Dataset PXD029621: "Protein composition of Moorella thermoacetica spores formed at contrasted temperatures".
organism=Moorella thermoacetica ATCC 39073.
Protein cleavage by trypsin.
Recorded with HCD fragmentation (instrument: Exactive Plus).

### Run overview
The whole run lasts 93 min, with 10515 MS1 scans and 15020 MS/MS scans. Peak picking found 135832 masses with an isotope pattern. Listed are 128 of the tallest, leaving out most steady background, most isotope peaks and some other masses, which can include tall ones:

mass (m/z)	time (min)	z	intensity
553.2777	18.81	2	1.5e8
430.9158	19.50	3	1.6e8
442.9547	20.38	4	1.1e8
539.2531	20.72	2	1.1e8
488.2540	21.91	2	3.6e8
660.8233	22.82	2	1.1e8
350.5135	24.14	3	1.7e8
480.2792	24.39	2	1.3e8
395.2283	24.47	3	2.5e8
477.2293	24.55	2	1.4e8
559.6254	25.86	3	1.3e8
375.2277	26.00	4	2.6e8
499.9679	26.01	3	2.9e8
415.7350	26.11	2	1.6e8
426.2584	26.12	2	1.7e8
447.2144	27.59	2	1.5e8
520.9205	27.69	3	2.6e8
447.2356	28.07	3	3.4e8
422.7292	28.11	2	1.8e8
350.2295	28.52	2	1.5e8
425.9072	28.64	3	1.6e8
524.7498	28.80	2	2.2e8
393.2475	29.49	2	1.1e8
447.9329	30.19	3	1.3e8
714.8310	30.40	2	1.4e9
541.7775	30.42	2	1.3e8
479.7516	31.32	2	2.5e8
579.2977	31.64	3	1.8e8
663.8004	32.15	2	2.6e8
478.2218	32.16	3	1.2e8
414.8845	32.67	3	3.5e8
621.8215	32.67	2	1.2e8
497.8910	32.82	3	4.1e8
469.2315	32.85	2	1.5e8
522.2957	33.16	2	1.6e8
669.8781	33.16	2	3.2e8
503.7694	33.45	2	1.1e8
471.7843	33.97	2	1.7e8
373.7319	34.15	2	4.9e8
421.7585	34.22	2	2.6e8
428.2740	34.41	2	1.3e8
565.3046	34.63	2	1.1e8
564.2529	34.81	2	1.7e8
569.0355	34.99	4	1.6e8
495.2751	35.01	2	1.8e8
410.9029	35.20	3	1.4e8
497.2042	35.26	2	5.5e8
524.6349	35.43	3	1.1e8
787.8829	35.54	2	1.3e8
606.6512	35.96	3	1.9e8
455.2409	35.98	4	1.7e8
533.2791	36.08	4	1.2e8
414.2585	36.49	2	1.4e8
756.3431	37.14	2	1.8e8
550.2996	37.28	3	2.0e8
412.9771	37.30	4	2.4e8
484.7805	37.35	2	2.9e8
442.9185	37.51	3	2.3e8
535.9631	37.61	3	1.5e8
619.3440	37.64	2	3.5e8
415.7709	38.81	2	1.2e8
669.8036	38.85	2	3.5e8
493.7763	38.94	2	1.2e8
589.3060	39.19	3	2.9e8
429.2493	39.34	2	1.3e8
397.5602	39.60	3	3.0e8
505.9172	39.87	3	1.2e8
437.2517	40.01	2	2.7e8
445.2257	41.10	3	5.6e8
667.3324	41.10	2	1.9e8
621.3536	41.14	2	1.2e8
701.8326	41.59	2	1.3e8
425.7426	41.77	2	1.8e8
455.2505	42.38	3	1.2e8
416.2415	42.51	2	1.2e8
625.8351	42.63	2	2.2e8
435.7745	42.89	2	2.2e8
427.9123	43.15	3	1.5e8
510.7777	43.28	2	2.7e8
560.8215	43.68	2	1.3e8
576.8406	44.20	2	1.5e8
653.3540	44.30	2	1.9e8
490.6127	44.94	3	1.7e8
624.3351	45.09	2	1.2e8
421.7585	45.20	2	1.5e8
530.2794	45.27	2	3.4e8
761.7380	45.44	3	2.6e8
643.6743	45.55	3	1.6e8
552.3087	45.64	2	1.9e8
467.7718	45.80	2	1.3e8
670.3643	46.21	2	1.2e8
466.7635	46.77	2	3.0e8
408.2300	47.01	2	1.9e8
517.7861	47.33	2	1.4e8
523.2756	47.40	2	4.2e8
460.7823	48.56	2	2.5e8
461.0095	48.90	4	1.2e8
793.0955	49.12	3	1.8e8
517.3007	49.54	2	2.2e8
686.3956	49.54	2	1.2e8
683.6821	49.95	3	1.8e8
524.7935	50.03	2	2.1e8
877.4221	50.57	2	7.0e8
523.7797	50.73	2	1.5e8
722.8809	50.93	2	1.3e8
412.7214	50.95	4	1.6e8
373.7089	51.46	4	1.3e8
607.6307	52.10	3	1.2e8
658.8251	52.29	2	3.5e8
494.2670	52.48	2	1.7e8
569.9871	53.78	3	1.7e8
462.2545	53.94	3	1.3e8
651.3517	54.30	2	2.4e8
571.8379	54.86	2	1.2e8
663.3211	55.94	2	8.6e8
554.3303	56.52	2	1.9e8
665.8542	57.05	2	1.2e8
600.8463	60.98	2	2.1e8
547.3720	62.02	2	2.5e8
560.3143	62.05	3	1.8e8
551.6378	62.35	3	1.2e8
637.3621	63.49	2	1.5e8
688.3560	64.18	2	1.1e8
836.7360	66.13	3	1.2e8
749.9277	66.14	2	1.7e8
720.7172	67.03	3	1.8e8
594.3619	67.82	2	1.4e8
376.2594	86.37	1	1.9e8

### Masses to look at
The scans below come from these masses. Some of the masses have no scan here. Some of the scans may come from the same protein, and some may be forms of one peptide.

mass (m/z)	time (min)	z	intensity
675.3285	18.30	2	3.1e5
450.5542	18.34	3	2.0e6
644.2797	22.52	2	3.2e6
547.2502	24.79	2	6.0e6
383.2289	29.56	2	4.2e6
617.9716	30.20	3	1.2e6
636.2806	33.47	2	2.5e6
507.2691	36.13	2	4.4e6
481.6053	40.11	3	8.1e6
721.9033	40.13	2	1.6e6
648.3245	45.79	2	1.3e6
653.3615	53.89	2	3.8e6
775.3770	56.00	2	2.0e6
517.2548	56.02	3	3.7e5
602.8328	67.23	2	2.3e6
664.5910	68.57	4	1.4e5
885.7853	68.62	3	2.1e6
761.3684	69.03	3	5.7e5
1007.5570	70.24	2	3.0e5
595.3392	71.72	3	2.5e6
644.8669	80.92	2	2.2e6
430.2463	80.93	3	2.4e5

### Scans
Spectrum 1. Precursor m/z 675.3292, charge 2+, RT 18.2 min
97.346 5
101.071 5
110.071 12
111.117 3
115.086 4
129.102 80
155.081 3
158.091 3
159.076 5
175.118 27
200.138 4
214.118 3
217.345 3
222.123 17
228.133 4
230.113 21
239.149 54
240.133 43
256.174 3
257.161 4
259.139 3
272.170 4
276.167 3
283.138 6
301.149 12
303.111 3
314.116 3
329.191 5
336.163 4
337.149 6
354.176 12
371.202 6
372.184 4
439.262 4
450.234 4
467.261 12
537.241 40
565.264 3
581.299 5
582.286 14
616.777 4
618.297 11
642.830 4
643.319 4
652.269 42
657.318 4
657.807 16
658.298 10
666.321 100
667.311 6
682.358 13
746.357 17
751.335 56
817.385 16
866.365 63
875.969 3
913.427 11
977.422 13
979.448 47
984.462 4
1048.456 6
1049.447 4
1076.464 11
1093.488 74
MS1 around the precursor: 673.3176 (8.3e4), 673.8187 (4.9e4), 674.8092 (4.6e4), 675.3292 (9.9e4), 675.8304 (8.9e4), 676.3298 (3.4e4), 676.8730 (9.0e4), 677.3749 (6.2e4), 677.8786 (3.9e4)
Peptide call: QKNLDVDTC[Carbamidomethyl]TR (0.99)
Source protein: Aldo/keto reductase (Moth_0964, Q2RJW0)
Identified fragments: 666.32 precursor-H2O^2, 1093.49 y9, 866.37 y7, 751.34 y6, 239.15 b2-H2O, 979.45 y8, 240.13 b2-NH3, 652.27 y5, 537.24 y4, 175.12 y1, 582.29 b5-NH3, 354.18 b3-NH3, 467.26 b4-NH3, 1076.46 y9-NH3, 371.20 b3, 581.30 b5-H2O, 101.07 a1, 228.13 int. NL, 200.14 int. NL-CO, 257.16 b2, 276.17 y2, 259.14 y2-NH3, 158.09 y1-NH3

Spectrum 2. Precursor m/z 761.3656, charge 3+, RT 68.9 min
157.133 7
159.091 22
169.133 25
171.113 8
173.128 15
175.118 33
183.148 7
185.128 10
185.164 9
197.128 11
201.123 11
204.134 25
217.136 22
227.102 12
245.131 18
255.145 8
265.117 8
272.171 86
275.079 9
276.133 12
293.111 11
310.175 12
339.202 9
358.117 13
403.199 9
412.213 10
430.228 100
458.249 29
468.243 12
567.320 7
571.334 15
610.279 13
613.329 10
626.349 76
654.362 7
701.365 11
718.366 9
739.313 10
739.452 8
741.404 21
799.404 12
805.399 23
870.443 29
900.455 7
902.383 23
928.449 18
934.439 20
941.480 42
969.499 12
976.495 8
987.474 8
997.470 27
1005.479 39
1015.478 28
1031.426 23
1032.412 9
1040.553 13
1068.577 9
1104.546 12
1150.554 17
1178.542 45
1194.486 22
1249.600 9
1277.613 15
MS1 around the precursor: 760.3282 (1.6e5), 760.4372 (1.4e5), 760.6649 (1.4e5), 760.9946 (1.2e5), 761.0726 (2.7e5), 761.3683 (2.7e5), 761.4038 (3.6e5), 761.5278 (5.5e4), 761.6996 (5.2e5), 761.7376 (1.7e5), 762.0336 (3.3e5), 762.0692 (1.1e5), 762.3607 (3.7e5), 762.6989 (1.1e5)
Peptide call: VIRDEWESYVAESM[Oxidation]LWPR (0.99)
Source protein: ATPase (Moth_1766, Q2RHM2)
Identified fragments: 272.17 y2, 1178.54 b9, 941.48 y8-CH4SO, 1005.48 y8, 175.12 y1, 870.44 y7-CH4SO, 458.25 y3, 1015.48 b8, 997.47 b8-H2O, 805.40 y6, 159.09 imm W, 741.40 y6-CH4SO, 934.44 y7, 928.45 b7, 1150.55 a9, 571.33 y4, 1277.61 b10, 1040.55 y9-CH4SO, 1104.55 y9, 799.40 b6, 613.33 b5, 403.20 y6^2, 718.37 y5, 1249.60 y10-H2O, 185.16 a2, 255.15 y2-NH3, 987.47 y8-H2O, 900.46 a7

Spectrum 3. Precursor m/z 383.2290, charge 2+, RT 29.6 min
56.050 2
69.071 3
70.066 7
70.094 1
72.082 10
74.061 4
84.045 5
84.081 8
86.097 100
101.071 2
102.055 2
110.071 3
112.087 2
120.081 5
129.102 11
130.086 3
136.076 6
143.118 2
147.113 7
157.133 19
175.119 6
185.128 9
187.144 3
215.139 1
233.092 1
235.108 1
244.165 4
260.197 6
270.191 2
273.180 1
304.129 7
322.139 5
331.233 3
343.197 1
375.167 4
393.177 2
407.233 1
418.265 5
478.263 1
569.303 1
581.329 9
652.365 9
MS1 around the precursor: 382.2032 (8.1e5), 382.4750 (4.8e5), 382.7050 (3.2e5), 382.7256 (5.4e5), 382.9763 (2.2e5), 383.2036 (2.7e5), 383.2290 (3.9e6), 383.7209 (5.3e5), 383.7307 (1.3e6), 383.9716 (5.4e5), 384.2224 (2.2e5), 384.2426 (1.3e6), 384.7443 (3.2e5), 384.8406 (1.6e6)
Peptide call: IAYSALK (0.80); LAYSAIK (0.15)
The sequence fits with Ile and with Leu.
Source protein: ATPase (Moth_1766, Q2RHM2)
Identified fragments for the leading candidate: 86.10 imm L/I, 157.13 a2, 129.10 y1-H2O, 581.33 y5, 652.37 y6, 185.13 b2, 84.08 imm K-NH3, 304.13 int. AYS-H2O, 147.11 y1, 136.08 imm Y, 260.20 y2, 418.27 y4, 322.14 int. AYS, 130.09 y1-NH3, 331.23 y3, 393.18 int. AYSA, 235.11 int. AY

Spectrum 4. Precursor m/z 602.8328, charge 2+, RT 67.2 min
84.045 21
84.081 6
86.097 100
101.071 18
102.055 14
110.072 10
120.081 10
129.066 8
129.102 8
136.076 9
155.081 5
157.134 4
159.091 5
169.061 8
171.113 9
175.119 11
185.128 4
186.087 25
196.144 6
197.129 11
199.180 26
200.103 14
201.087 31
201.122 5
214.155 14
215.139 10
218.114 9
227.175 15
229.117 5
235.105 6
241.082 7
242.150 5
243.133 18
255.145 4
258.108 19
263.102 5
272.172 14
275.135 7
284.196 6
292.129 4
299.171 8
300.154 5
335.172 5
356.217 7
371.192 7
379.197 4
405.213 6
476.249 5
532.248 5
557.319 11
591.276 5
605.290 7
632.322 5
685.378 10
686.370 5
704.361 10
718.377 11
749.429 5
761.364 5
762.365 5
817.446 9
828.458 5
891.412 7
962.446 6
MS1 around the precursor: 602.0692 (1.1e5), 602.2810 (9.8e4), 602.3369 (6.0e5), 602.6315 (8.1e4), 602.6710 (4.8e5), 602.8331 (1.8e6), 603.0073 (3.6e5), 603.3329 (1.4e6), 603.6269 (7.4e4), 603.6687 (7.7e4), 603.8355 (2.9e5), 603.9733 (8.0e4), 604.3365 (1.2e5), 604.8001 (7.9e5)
Peptide call: ILGYAAEVLGQA (0.99)
Source protein: ATPase (Moth_1766, Q2RHM2)
Identified fragments: 86.10 imm L/I, 201.09 y2-NH3, 199.18 a2, 84.05 imm E-H2O, 258.11 y3-NH3, 101.07 imm Q, 227.18 b2, 102.06 imm E, 200.10 y2-H2O, 718.38 b7, 136.08 imm Y, 817.45 b8, 218.11 y2, 299.17 int. LGQ, 371.19 y4-NH3, 275.14 y3, 405.21 int. LGYA, 284.20 b3, 300.15 int. AEV, 292.13 int. GYA

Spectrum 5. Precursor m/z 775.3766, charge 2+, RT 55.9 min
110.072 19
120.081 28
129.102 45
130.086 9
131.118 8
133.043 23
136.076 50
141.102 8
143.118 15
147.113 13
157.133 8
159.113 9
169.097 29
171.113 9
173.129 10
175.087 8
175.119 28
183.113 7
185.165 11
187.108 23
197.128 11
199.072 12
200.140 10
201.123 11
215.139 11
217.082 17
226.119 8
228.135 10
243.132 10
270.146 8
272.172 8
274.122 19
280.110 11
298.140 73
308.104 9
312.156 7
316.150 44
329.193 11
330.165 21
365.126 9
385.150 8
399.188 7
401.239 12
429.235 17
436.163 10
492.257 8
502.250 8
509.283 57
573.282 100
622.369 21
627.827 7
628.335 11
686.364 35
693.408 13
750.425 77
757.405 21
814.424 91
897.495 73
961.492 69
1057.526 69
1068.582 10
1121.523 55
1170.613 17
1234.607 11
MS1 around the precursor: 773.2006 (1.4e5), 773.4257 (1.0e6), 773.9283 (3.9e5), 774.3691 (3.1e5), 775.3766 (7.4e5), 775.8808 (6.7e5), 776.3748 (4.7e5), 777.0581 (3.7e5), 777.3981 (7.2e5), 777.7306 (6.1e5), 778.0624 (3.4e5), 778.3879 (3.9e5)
Peptide call: VSELC[Carbamidomethyl]FGALPM[Oxidation]GPR (0.99)
Source protein: Aldo/keto reductase (Moth_0964, Q2RJW0)
Identified fragments: 573.28 y5, 814.42 y8, 750.43 y8-CH4SO, 298.14 b3-H2O, 897.50 y9-CH4SO, 1057.53 y10-CH4SO, 961.49 y9, 509.28 y5-CH4SO, 1121.52 y10, 316.15 b3, 686.36 y6, 169.10 b2-H2O, 120.08 imm F, 175.12 y1, 187.11 b2, 133.04 imm C(cam), 330.17 int. SEL, 757.41 y7, 622.37 y6-CH4SO, 274.12 int. LC[Carbamidomethyl], 217.08 int. SE, 1170.61 y11-CH4SO, 429.24 b4, 693.41 y7-CH4SO, 401.24 a4, 199.07 int. SE-H2O, 329.19 y3, 280.11 int. C[Carbamidomethyl]F-CO, 215.14 int. EL-CO, 1234.61 y11, 436.16 int. C[Carbamidomethyl]FGA, 243.13 int. EL, 308.10 int. C[Carbamidomethyl]F, 159.11 a2, 365.13 int. C[Carbamidomethyl]FG, 272.17 y2, 312.16 int. SEL-H2O

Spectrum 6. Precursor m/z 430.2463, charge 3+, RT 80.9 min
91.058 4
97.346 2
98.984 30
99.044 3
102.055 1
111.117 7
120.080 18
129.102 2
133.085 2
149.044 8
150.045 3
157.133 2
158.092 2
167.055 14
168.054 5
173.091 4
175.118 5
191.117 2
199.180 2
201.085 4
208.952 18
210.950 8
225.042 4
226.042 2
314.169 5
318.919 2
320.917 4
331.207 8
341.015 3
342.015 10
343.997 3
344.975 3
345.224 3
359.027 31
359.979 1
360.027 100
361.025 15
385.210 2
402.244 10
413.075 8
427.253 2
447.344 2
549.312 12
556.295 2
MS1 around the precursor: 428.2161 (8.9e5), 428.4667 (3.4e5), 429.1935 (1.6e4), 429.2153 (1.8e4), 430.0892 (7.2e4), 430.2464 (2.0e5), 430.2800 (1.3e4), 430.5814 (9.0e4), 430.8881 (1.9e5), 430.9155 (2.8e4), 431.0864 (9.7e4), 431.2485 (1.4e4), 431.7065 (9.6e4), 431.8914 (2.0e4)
Peptide call: AELLEAIFAGVR (0.99)
Source protein: ATPase (Moth_1766, Q2RHM2)
Identified fragments: 120.08 imm F, 549.31 y5, 402.24 y4, 331.21 y3, 175.12 y1, 314.17 b3, 201.09 b2, 173.09 a2, 427.25 b4, 158.09 y1-NH3, 556.30 b5, 102.06 imm E

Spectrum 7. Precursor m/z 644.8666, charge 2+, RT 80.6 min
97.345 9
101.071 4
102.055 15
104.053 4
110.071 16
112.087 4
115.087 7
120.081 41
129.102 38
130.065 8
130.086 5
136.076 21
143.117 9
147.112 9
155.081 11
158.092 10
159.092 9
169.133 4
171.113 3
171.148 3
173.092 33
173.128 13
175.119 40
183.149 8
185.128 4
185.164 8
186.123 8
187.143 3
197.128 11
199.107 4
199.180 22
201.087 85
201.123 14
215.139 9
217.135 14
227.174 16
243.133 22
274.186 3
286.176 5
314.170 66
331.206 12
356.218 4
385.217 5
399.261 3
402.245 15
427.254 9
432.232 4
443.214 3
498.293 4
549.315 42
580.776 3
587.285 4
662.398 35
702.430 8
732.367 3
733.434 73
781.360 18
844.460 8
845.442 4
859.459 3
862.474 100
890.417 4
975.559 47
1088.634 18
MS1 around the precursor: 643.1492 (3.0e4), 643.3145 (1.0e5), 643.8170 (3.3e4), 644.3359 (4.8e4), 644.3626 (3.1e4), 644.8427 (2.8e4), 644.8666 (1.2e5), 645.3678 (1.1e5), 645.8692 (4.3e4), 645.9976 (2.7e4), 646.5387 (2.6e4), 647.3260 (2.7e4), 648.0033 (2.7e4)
Same neutral mass as scan 6, at another charge and at about the same time. The peaks in common include that scan's b2, b3, b4, y1, y3, y4 and y5.
Peptide call: AELLEAIFAGVR (0.99)
Source protein: ATPase (Moth_1766, Q2RHM2)
Identified fragments: 862.47 y8, 201.09 b2, 733.43 y7, 314.17 b3, 975.56 y9, 549.32 y5, 120.08 imm F, 175.12 y1, 662.40 y6, 173.09 a2, 199.18 int. LL-CO, 243.13 int. EL, 1088.63 y10, 227.17 int. LL, 102.06 imm E, 402.25 y4, 331.21 y3, 158.09 y1-NH3, 215.14 int. EL-CO, 427.25 b4, 844.46 y8-H2O, 286.18 a3, 385.22 y4-NH3, 845.44 y8-NH3, 112.09 imm R-NH3, 185.13 int. AI, 356.22 int. ELL, 399.26 a4, 274.19 y2

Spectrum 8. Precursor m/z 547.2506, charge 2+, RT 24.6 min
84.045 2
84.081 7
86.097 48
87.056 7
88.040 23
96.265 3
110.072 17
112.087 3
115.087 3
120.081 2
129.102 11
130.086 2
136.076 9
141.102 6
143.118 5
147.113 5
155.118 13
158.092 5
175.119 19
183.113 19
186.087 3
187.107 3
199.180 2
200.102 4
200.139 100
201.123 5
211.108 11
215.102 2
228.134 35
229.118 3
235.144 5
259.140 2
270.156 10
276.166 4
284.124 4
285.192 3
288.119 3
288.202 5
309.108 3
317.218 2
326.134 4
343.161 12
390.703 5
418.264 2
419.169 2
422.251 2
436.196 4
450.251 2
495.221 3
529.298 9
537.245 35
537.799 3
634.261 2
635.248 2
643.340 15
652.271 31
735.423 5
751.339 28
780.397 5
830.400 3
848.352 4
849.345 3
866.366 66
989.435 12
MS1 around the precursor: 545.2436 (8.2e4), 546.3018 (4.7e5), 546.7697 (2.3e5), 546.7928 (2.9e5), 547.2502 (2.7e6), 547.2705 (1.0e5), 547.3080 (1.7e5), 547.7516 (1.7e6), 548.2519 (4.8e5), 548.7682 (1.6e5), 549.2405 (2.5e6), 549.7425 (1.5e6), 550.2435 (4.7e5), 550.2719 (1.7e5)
Relative to scan 1, this peptide measures about 256.16 Da lighter. Shared peaks include that scan's y1, y2, y4, y5, y6 and y7.
Peptide call: NLDVDTC[Carbamidomethyl]TR (0.99)
Source protein: Aldo/keto reductase (Moth_0964, Q2RJW0)
Identified fragments: 200.14 a2, 866.37 y7, 86.10 imm L/I, 537.25 y4, 228.13 b2, 652.27 y5, 751.34 y6, 88.04 imm D, 175.12 y1, 343.16 b3, 211.11 b2-NH3, 87.06 a1, 201.12 int. LD-CO, 158.09 y1-NH3, 326.13 b3-NH3, 848.35 y7-H2O, 436.20 y3, 276.17 y2, 229.12 int. LD, 187.11 int. DV-CO, 112.09 imm R-NH3, 849.35 y7-NH3, 419.17 y3-NH3, 259.14 y2-NH3, 634.26 y5-H2O, 215.10 int. DV, 635.25 y5-NH3

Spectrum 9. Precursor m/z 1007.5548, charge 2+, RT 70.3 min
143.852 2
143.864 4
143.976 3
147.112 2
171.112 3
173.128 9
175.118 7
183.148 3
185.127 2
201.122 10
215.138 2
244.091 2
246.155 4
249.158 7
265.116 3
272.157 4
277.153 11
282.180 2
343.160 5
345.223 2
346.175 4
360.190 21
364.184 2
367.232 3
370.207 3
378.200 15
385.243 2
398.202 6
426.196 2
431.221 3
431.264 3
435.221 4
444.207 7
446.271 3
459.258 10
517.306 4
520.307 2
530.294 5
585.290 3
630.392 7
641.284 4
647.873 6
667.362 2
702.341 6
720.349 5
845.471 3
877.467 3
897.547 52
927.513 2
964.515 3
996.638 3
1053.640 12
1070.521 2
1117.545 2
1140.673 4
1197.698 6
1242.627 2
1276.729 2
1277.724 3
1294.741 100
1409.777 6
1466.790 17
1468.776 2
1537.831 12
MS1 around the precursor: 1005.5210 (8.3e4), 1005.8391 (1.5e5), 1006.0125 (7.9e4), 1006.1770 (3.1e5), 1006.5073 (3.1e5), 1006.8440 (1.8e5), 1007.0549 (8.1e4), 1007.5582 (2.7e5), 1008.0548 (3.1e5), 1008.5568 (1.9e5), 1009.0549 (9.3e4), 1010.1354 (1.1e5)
Peptide call: LYTVAGDPGSGVPGILATVAR (0.99)
Source protein: ATPase (Moth_1766, Q2RHM2)
Identified fragments: 1294.74 y14, 897.55 y9, 360.19 b3-H2O, 1466.79 y16, 378.20 b3, 1537.83 y17, 1053.64 y11, 277.15 b2, 459.26 b4-H2O, 201.12 int. TV, 173.13 int. TV-CO, 175.12 y1, 249.16 a2, 630.39 y6, 702.34 b7-H2O, 647.87 y14^2, 398.20 int. PGSGV, 1197.70 y13, 1409.78 y15, 530.29 b5-H2O, 343.16 int. VAGD, 720.35 b7, 1140.67 y12, 272.16 int. TVA, 346.18 int. YTV-H2O, 435.22 int. YTVA, 517.31 y5, 246.16 y2, 446.27 y4, 171.11 int. VA, 1277.72 y14-NH3, 367.23 int. VPGI, 265.12 int. YT, 244.09 int. AGD, 1117.55 b12, 1276.73 y14-H2O, 385.24 int. LATV, 345.22 y3, 185.13 int. LA, 364.18 int. YTV

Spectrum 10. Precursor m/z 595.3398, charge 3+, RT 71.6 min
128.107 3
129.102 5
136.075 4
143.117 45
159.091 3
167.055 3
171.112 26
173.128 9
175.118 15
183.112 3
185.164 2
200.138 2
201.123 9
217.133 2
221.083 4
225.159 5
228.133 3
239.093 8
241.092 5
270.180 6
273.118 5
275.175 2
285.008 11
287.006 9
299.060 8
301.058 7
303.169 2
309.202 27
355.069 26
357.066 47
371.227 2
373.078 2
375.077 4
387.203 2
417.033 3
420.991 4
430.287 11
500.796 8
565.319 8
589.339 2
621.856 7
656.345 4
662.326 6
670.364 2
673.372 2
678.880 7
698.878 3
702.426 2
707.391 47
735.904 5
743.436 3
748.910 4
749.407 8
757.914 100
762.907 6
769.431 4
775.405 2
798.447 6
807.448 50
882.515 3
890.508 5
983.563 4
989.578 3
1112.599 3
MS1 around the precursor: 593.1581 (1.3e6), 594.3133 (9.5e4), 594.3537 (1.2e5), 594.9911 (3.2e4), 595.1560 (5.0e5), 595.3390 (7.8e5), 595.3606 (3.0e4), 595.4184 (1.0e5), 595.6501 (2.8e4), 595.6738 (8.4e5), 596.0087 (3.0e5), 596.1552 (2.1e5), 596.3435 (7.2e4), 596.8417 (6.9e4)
Peptide call: GLVTGNLETLLQDVRR (0.99)
Source protein: ATPase (Moth_1766, Q2RHM2)
Identified fragments: 757.91 y13^2, 807.45 y14^2, 707.39 y12^2, 143.12 a2, 171.11 b2, 175.12 y1, 430.29 y3, 173.13 int. VT-CO, 201.12 int. VT, 749.41 y13-NH3^2, 500.80 y8^2, 565.32 y9^2, 621.86 y10^2, 678.88 y11^2, 270.18 b3, 798.45 y14-H2O^2, 273.12 int. TGN, 983.56 y8-NH3, 748.91 y13-H2O^2, 769.43 y6-NH3, 656.35 y5-NH3, 228.13 int. NL, 698.88 y12-NH3^2, 1112.60 y9-NH3, 183.11 int. VT-H2O, 882.52 y7-NH3, 589.34 precursor-H2O^3, 673.37 y5, 371.23 b4, 200.14 int. NL-CO, 670.36 y11-NH3^2

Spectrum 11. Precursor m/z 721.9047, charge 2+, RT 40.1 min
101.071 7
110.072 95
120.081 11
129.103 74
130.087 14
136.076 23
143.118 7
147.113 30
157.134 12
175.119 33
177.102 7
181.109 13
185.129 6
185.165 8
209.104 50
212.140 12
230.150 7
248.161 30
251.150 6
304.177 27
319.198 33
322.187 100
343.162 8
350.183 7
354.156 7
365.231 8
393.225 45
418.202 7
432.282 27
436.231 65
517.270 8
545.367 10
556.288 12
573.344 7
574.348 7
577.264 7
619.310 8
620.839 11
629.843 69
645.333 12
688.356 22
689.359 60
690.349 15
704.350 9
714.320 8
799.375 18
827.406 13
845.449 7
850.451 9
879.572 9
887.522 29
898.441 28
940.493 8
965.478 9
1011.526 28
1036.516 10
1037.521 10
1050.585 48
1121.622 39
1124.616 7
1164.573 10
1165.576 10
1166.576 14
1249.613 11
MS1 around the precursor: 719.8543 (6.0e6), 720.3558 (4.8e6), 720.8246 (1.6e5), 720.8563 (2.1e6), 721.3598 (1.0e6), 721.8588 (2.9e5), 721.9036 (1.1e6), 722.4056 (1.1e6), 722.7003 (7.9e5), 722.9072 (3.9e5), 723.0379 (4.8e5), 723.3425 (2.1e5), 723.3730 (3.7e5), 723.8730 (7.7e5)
Peptide call: AIHAYGGEVIIATK (0.99)
Source protein: Aldo/keto reductase (Moth_0964, Q2RJW0)
Identified fragments: 322.19 b3, 110.07 imm H, 129.10 y1-H2O, 629.84 y12^2, 209.10 int. HA, 1050.59 y10, 393.23 b4, 1121.62 y11, 319.20 y3, 147.11 y1, 248.16 y2, 887.52 y9, 898.44 b9, 1011.53 b10, 304.18 b3-H2O, 432.28 y4, 136.08 imm Y, 799.38 b8, 130.09 y1-NH3, 181.11 int. HA-CO, 556.29 b5, 157.13 a2, 620.84 y12-H2O^2, 545.37 y5, 343.16 int. GGEV, 365.23 a4, 230.15 y2-H2O, 1124.62 b11, 185.13 b2, 251.15 int. IH

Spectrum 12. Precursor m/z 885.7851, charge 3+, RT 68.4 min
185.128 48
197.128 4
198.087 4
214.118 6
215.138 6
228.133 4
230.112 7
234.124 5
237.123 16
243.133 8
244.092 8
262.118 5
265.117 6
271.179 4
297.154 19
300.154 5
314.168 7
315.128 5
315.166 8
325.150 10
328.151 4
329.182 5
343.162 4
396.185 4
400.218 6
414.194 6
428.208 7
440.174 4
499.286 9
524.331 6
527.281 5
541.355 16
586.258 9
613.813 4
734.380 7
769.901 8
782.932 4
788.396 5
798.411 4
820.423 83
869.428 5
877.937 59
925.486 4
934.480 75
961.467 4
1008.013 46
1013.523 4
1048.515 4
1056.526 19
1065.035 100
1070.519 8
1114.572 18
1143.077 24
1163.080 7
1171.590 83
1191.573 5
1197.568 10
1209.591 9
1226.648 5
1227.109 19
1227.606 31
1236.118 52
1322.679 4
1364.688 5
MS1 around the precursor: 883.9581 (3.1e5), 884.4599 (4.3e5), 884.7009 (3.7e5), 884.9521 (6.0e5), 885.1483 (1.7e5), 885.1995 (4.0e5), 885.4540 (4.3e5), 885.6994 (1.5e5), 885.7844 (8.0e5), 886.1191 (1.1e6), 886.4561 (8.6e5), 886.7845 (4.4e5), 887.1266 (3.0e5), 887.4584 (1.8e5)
Peptide call: ALEGGVNFIDTAQIYETYEPIRR (0.99)
Source protein: Aldo/keto reductase (Moth_0964, Q2RJW0)
Identified fragments: 1065.04 y17^2, 1171.59 y20^2, 820.42 y13^2, 934.48 y15^2, 877.94 y14^2, 1236.12 y21^2, 185.13 b2, 1008.01 y16^2, 1227.61 y21-NH3^2, 1143.08 y19^2, 1227.11 y21-H2O^2, 1056.53 y17-NH3^2, 1114.57 y18^2, 541.36 y4, 237.12 int. TY-CO, 499.29 a6, 1209.59 y9-NH3, 243.13 int. LE, 769.90 y12^2, 244.09 int. EGG, 1163.08 y20-NH3^2, 428.21 b5, 734.38 y11^2, 314.17 b3, 524.33 y4-NH3, 215.14 int. LE-CO, 214.12 int. VN, 400.22 a5, 265.12 int. TY, 262.12 int. NF, 234.12 int. NF-CO, 788.40 b8, 527.28 b6, 300.15 int. LEG, 869.43 y14-NH3^2, 1322.68 y10-NH3, 343.16 int. EGGV, 271.18 y4^2, 613.81 y9^2

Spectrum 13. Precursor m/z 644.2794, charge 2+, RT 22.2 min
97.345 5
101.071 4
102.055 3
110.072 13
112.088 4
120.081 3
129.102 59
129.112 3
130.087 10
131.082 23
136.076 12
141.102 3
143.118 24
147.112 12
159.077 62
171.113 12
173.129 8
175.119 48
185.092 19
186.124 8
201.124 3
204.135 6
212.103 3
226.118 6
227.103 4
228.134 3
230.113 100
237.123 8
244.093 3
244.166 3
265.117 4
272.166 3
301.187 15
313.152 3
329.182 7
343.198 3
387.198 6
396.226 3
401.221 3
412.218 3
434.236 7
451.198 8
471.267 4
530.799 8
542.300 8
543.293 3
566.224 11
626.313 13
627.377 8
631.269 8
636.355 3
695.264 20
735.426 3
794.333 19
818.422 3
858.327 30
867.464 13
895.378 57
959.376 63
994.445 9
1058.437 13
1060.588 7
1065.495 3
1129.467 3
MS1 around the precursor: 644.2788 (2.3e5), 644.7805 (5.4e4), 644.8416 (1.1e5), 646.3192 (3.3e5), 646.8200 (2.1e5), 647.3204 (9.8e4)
Peptide call: SAAVTYEDM[Oxidation]ER (0.99)
Source protein: Aldo/keto reductase (Moth_0964, Q2RJW0)
Identified fragments: 230.11 b3, 959.38 y7, 159.08 b2, 895.38 y7-CH4SO, 175.12 y1, 858.33 y6, 143.12 int. AV-CO, 131.08 a2, 695.26 y5, 794.33 y6-CH4SO, 301.19 a4, 1058.44 y8, 136.08 imm Y, 171.11 int. AV, 566.22 y4, 994.45 y8-CH4SO, 237.12 int. TY-CO, 451.20 y3, 173.13 int. VT-CO, 631.27 y5-CH4SO, 329.18 b4, 387.20 y3-CH4SO, 265.12 int. TY, 112.09 imm R-NH3, 201.12 int. VT, 343.20 int. AAVT, 102.06 imm E, 212.10 b3-H2O, 129.11 imm R, 412.22 b5-H2O

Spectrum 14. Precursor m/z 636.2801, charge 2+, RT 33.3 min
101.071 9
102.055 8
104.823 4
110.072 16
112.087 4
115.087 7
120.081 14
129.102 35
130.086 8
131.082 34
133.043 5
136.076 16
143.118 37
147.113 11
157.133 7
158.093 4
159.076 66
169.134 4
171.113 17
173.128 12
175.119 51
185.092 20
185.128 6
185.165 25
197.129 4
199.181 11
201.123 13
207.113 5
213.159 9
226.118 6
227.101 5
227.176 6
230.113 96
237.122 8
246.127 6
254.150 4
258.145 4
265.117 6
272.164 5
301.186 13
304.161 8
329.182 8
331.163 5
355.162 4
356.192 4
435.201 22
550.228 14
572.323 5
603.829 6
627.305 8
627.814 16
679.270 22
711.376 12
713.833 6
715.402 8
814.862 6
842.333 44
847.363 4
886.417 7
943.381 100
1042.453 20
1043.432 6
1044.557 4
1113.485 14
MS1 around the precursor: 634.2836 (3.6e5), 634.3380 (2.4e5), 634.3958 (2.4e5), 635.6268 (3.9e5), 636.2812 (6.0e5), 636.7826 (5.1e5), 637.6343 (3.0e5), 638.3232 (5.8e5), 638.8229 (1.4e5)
Relative to scan 13, this peptide measures about 16.00 Da lighter. The peaks in common include scan 13's b2, b3, b4 and y1. Shifted by that mass: that scan's y3 to 435.20, y4 to 550.23, y5 to 679.27, y6 to 842.33, y7 to 943.38.
Peptide call: SAAVTYEDMER (0.99)
Source protein: Aldo/keto reductase (Moth_0964, Q2RJW0)
Identified fragments: 943.38 y7, 230.11 b3, 159.08 b2, 175.12 y1, 842.33 y6, 143.12 int. AV-CO, 131.08 a2, 435.20 y3, 679.27 y5, 1042.45 y8, 171.11 int. AV, 136.08 imm Y, 1113.49 y9, 550.23 y4, 301.19 a4, 201.12 int. VT, 173.13 int. VT-CO, 329.18 b4, 304.16 y2, 237.12 int. TY-CO, 102.06 imm E, 265.12 int. TY, 112.09 imm R-NH3, 158.09 y1-NH3

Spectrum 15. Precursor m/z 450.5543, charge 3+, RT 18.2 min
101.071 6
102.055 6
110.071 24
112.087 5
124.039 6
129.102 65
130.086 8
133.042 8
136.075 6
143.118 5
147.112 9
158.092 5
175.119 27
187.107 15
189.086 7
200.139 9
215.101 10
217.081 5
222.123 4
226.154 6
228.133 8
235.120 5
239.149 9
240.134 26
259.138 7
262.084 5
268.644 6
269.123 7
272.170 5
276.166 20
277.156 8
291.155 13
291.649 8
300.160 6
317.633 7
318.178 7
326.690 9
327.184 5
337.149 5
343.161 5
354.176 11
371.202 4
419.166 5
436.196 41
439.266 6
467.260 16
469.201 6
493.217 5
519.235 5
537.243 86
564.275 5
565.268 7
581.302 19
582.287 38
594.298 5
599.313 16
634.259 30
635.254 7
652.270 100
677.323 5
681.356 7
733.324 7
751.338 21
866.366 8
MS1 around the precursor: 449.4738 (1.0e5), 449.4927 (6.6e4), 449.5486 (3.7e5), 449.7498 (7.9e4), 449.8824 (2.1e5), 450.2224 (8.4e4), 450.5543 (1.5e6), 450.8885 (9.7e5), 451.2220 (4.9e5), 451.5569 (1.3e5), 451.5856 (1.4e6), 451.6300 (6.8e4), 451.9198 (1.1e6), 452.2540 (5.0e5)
The same neutral mass as scan 1, in a different charge state and at about the same time. The peaks in common include that scan's b3, y1, y2, y4, y5, y6 and y7.
Peptide call: QKNLDVDTC[Carbamidomethyl]TR (0.99)
Source protein: Aldo/keto reductase (Moth_0964, Q2RJW0)
Identified fragments: 652.27 y5, 537.24 y4, 436.20 y3, 582.29 b5-NH3, 634.26 y5-H2O, 175.12 y1, 240.13 b2-NH3, 751.34 y6, 276.17 y2, 581.30 b5-H2O, 467.26 b4-NH3, 599.31 b5, 187.11 int. DV-CO, 291.16 b5-H2O^2, 354.18 b3-NH3, 215.10 int. DV, 239.15 b2-H2O, 200.14 int. NL-CO, 228.13 int. NL, 866.37 y7, 291.65 b5-NH3^2, 133.04 imm C(cam), 269.12 y4^2, 189.09 int. DT-CO, 733.32 y6-H2O, 681.36 b6-NH3, 259.14 y2-NH3, 317.63 y5-H2O^2, 101.07 a1, 300.16 b5^2, 217.08 int. DT, 419.17 y3-NH3, 343.16 int. NLD, 262.08 int. TC[Carbamidomethyl], 519.24 y4-H2O, 158.09 y1-NH3, 112.09 imm R-NH3, 371.20 b3

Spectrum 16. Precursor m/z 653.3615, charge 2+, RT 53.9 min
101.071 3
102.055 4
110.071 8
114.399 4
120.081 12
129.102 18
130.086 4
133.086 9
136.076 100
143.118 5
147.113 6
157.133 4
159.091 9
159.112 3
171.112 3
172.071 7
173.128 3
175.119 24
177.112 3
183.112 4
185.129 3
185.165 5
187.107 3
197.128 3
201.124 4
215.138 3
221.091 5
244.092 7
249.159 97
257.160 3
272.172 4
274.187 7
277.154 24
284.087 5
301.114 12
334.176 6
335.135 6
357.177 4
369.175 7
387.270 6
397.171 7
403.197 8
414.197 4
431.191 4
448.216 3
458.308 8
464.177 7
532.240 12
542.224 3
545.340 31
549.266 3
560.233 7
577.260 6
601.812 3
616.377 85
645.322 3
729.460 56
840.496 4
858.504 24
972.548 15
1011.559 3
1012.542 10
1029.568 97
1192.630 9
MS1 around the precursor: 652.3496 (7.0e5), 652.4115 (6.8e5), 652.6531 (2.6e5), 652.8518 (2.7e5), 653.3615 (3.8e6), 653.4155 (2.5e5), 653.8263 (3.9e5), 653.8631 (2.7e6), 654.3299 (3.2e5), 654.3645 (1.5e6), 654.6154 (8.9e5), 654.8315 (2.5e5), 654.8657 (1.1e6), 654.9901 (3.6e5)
Peptide call: LYGNEIASAIVR (0.99)
Source protein: ATPase (Moth_1766, Q2RHM2)
Identified fragments: 136.08 imm Y, 249.16 a2, 1029.57 y10, 616.38 y6, 729.46 y7, 545.34 y5, 175.12 y1, 858.50 y8, 277.15 b2, 972.55 y9, 301.11 int. GNE, 1012.54 y10-NH3, 1192.63 y11, 458.31 y4, 560.23 b5-NH3, 172.07 int. GN, 464.18 int. YGNE, 244.09 int. NE, 274.19 y2, 334.18 b3, 335.14 int. YGN, 387.27 y3, 577.26 b5, 221.09 int. YG, 431.19 b4-NH3, 157.13 int. IA-CO, 102.06 imm E, 414.20 int. GNEI, 357.18 int. NEI, 840.50 y8-H2O, 185.13 int. IA, 257.16 y2-NH3, 549.27 a5, 1011.56 y10-H2O, 448.22 b4

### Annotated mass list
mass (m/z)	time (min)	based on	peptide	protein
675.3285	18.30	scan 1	QKNLDVDTC[Carbamidomethyl]TR	Aldo/keto reductase (Q2RJW0)
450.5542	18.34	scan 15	QKNLDVDTC[Carbamidomethyl]TR	Aldo/keto reductase (Q2RJW0)
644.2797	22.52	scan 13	SAAVTYEDM[Oxidation]ER	Aldo/keto reductase (Q2RJW0)
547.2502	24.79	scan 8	NLDVDTC[Carbamidomethyl]TR	Aldo/keto reductase (Q2RJW0)
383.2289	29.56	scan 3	IAYSALK (I or L uncertain)	ATPase (Q2RHM2)
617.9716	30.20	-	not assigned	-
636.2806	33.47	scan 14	SAAVTYEDMER	Aldo/keto reductase (Q2RJW0)
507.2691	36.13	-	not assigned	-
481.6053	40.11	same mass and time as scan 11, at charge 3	AIHAYGGEVIIATK	Aldo/keto reductase (Q2RJW0)
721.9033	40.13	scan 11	AIHAYGGEVIIATK	Aldo/keto reductase (Q2RJW0)
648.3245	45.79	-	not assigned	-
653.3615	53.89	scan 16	LYGNEIASAIVR	ATPase (Q2RHM2)
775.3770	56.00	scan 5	VSELC[Carbamidomethyl]FGALPM[Oxidation]GPR	Aldo/keto reductase (Q2RJW0)
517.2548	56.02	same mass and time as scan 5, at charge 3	VSELC[Carbamidomethyl]FGALPM[Oxidation]GPR	Aldo/keto reductase (Q2RJW0)
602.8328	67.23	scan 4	ILGYAAEVLGQA	ATPase (Q2RHM2)
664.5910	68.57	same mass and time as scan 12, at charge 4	ALEGGVNFIDTAQIYETYEPIRR	Aldo/keto reductase (Q2RJW0)
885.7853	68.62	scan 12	ALEGGVNFIDTAQIYETYEPIRR	Aldo/keto reductase (Q2RJW0)
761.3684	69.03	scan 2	VIRDEWESYVAESM[Oxidation]LWPR	ATPase (Q2RHM2)
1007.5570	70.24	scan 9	LYTVAGDPGSGVPGILATVAR	ATPase (Q2RHM2)
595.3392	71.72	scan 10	GLVTGNLETLLQDVRR	ATPase (Q2RHM2)
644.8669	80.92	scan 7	AELLEAIFAGVR	ATPase (Q2RHM2)
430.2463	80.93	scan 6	AELLEAIFAGVR	ATPase (Q2RHM2)

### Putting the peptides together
- Scans 1, 5, 8, 11, 12, 13, 14 and 15: 6 peptides of Aldo/keto reductase (Moth_0964, Q2RJW0). These scans cover residues 38-62 and 67-114 of its 337 residues.
- Scans 2, 3, 4, 6, 7, 9, 10 and 16: 7 peptides of ATPase (Moth_1766, Q2RHM2). These scans cover residues 139-145, 149-166, 172-183, 204-240, 309-320 and 366-377 of its 377 residues.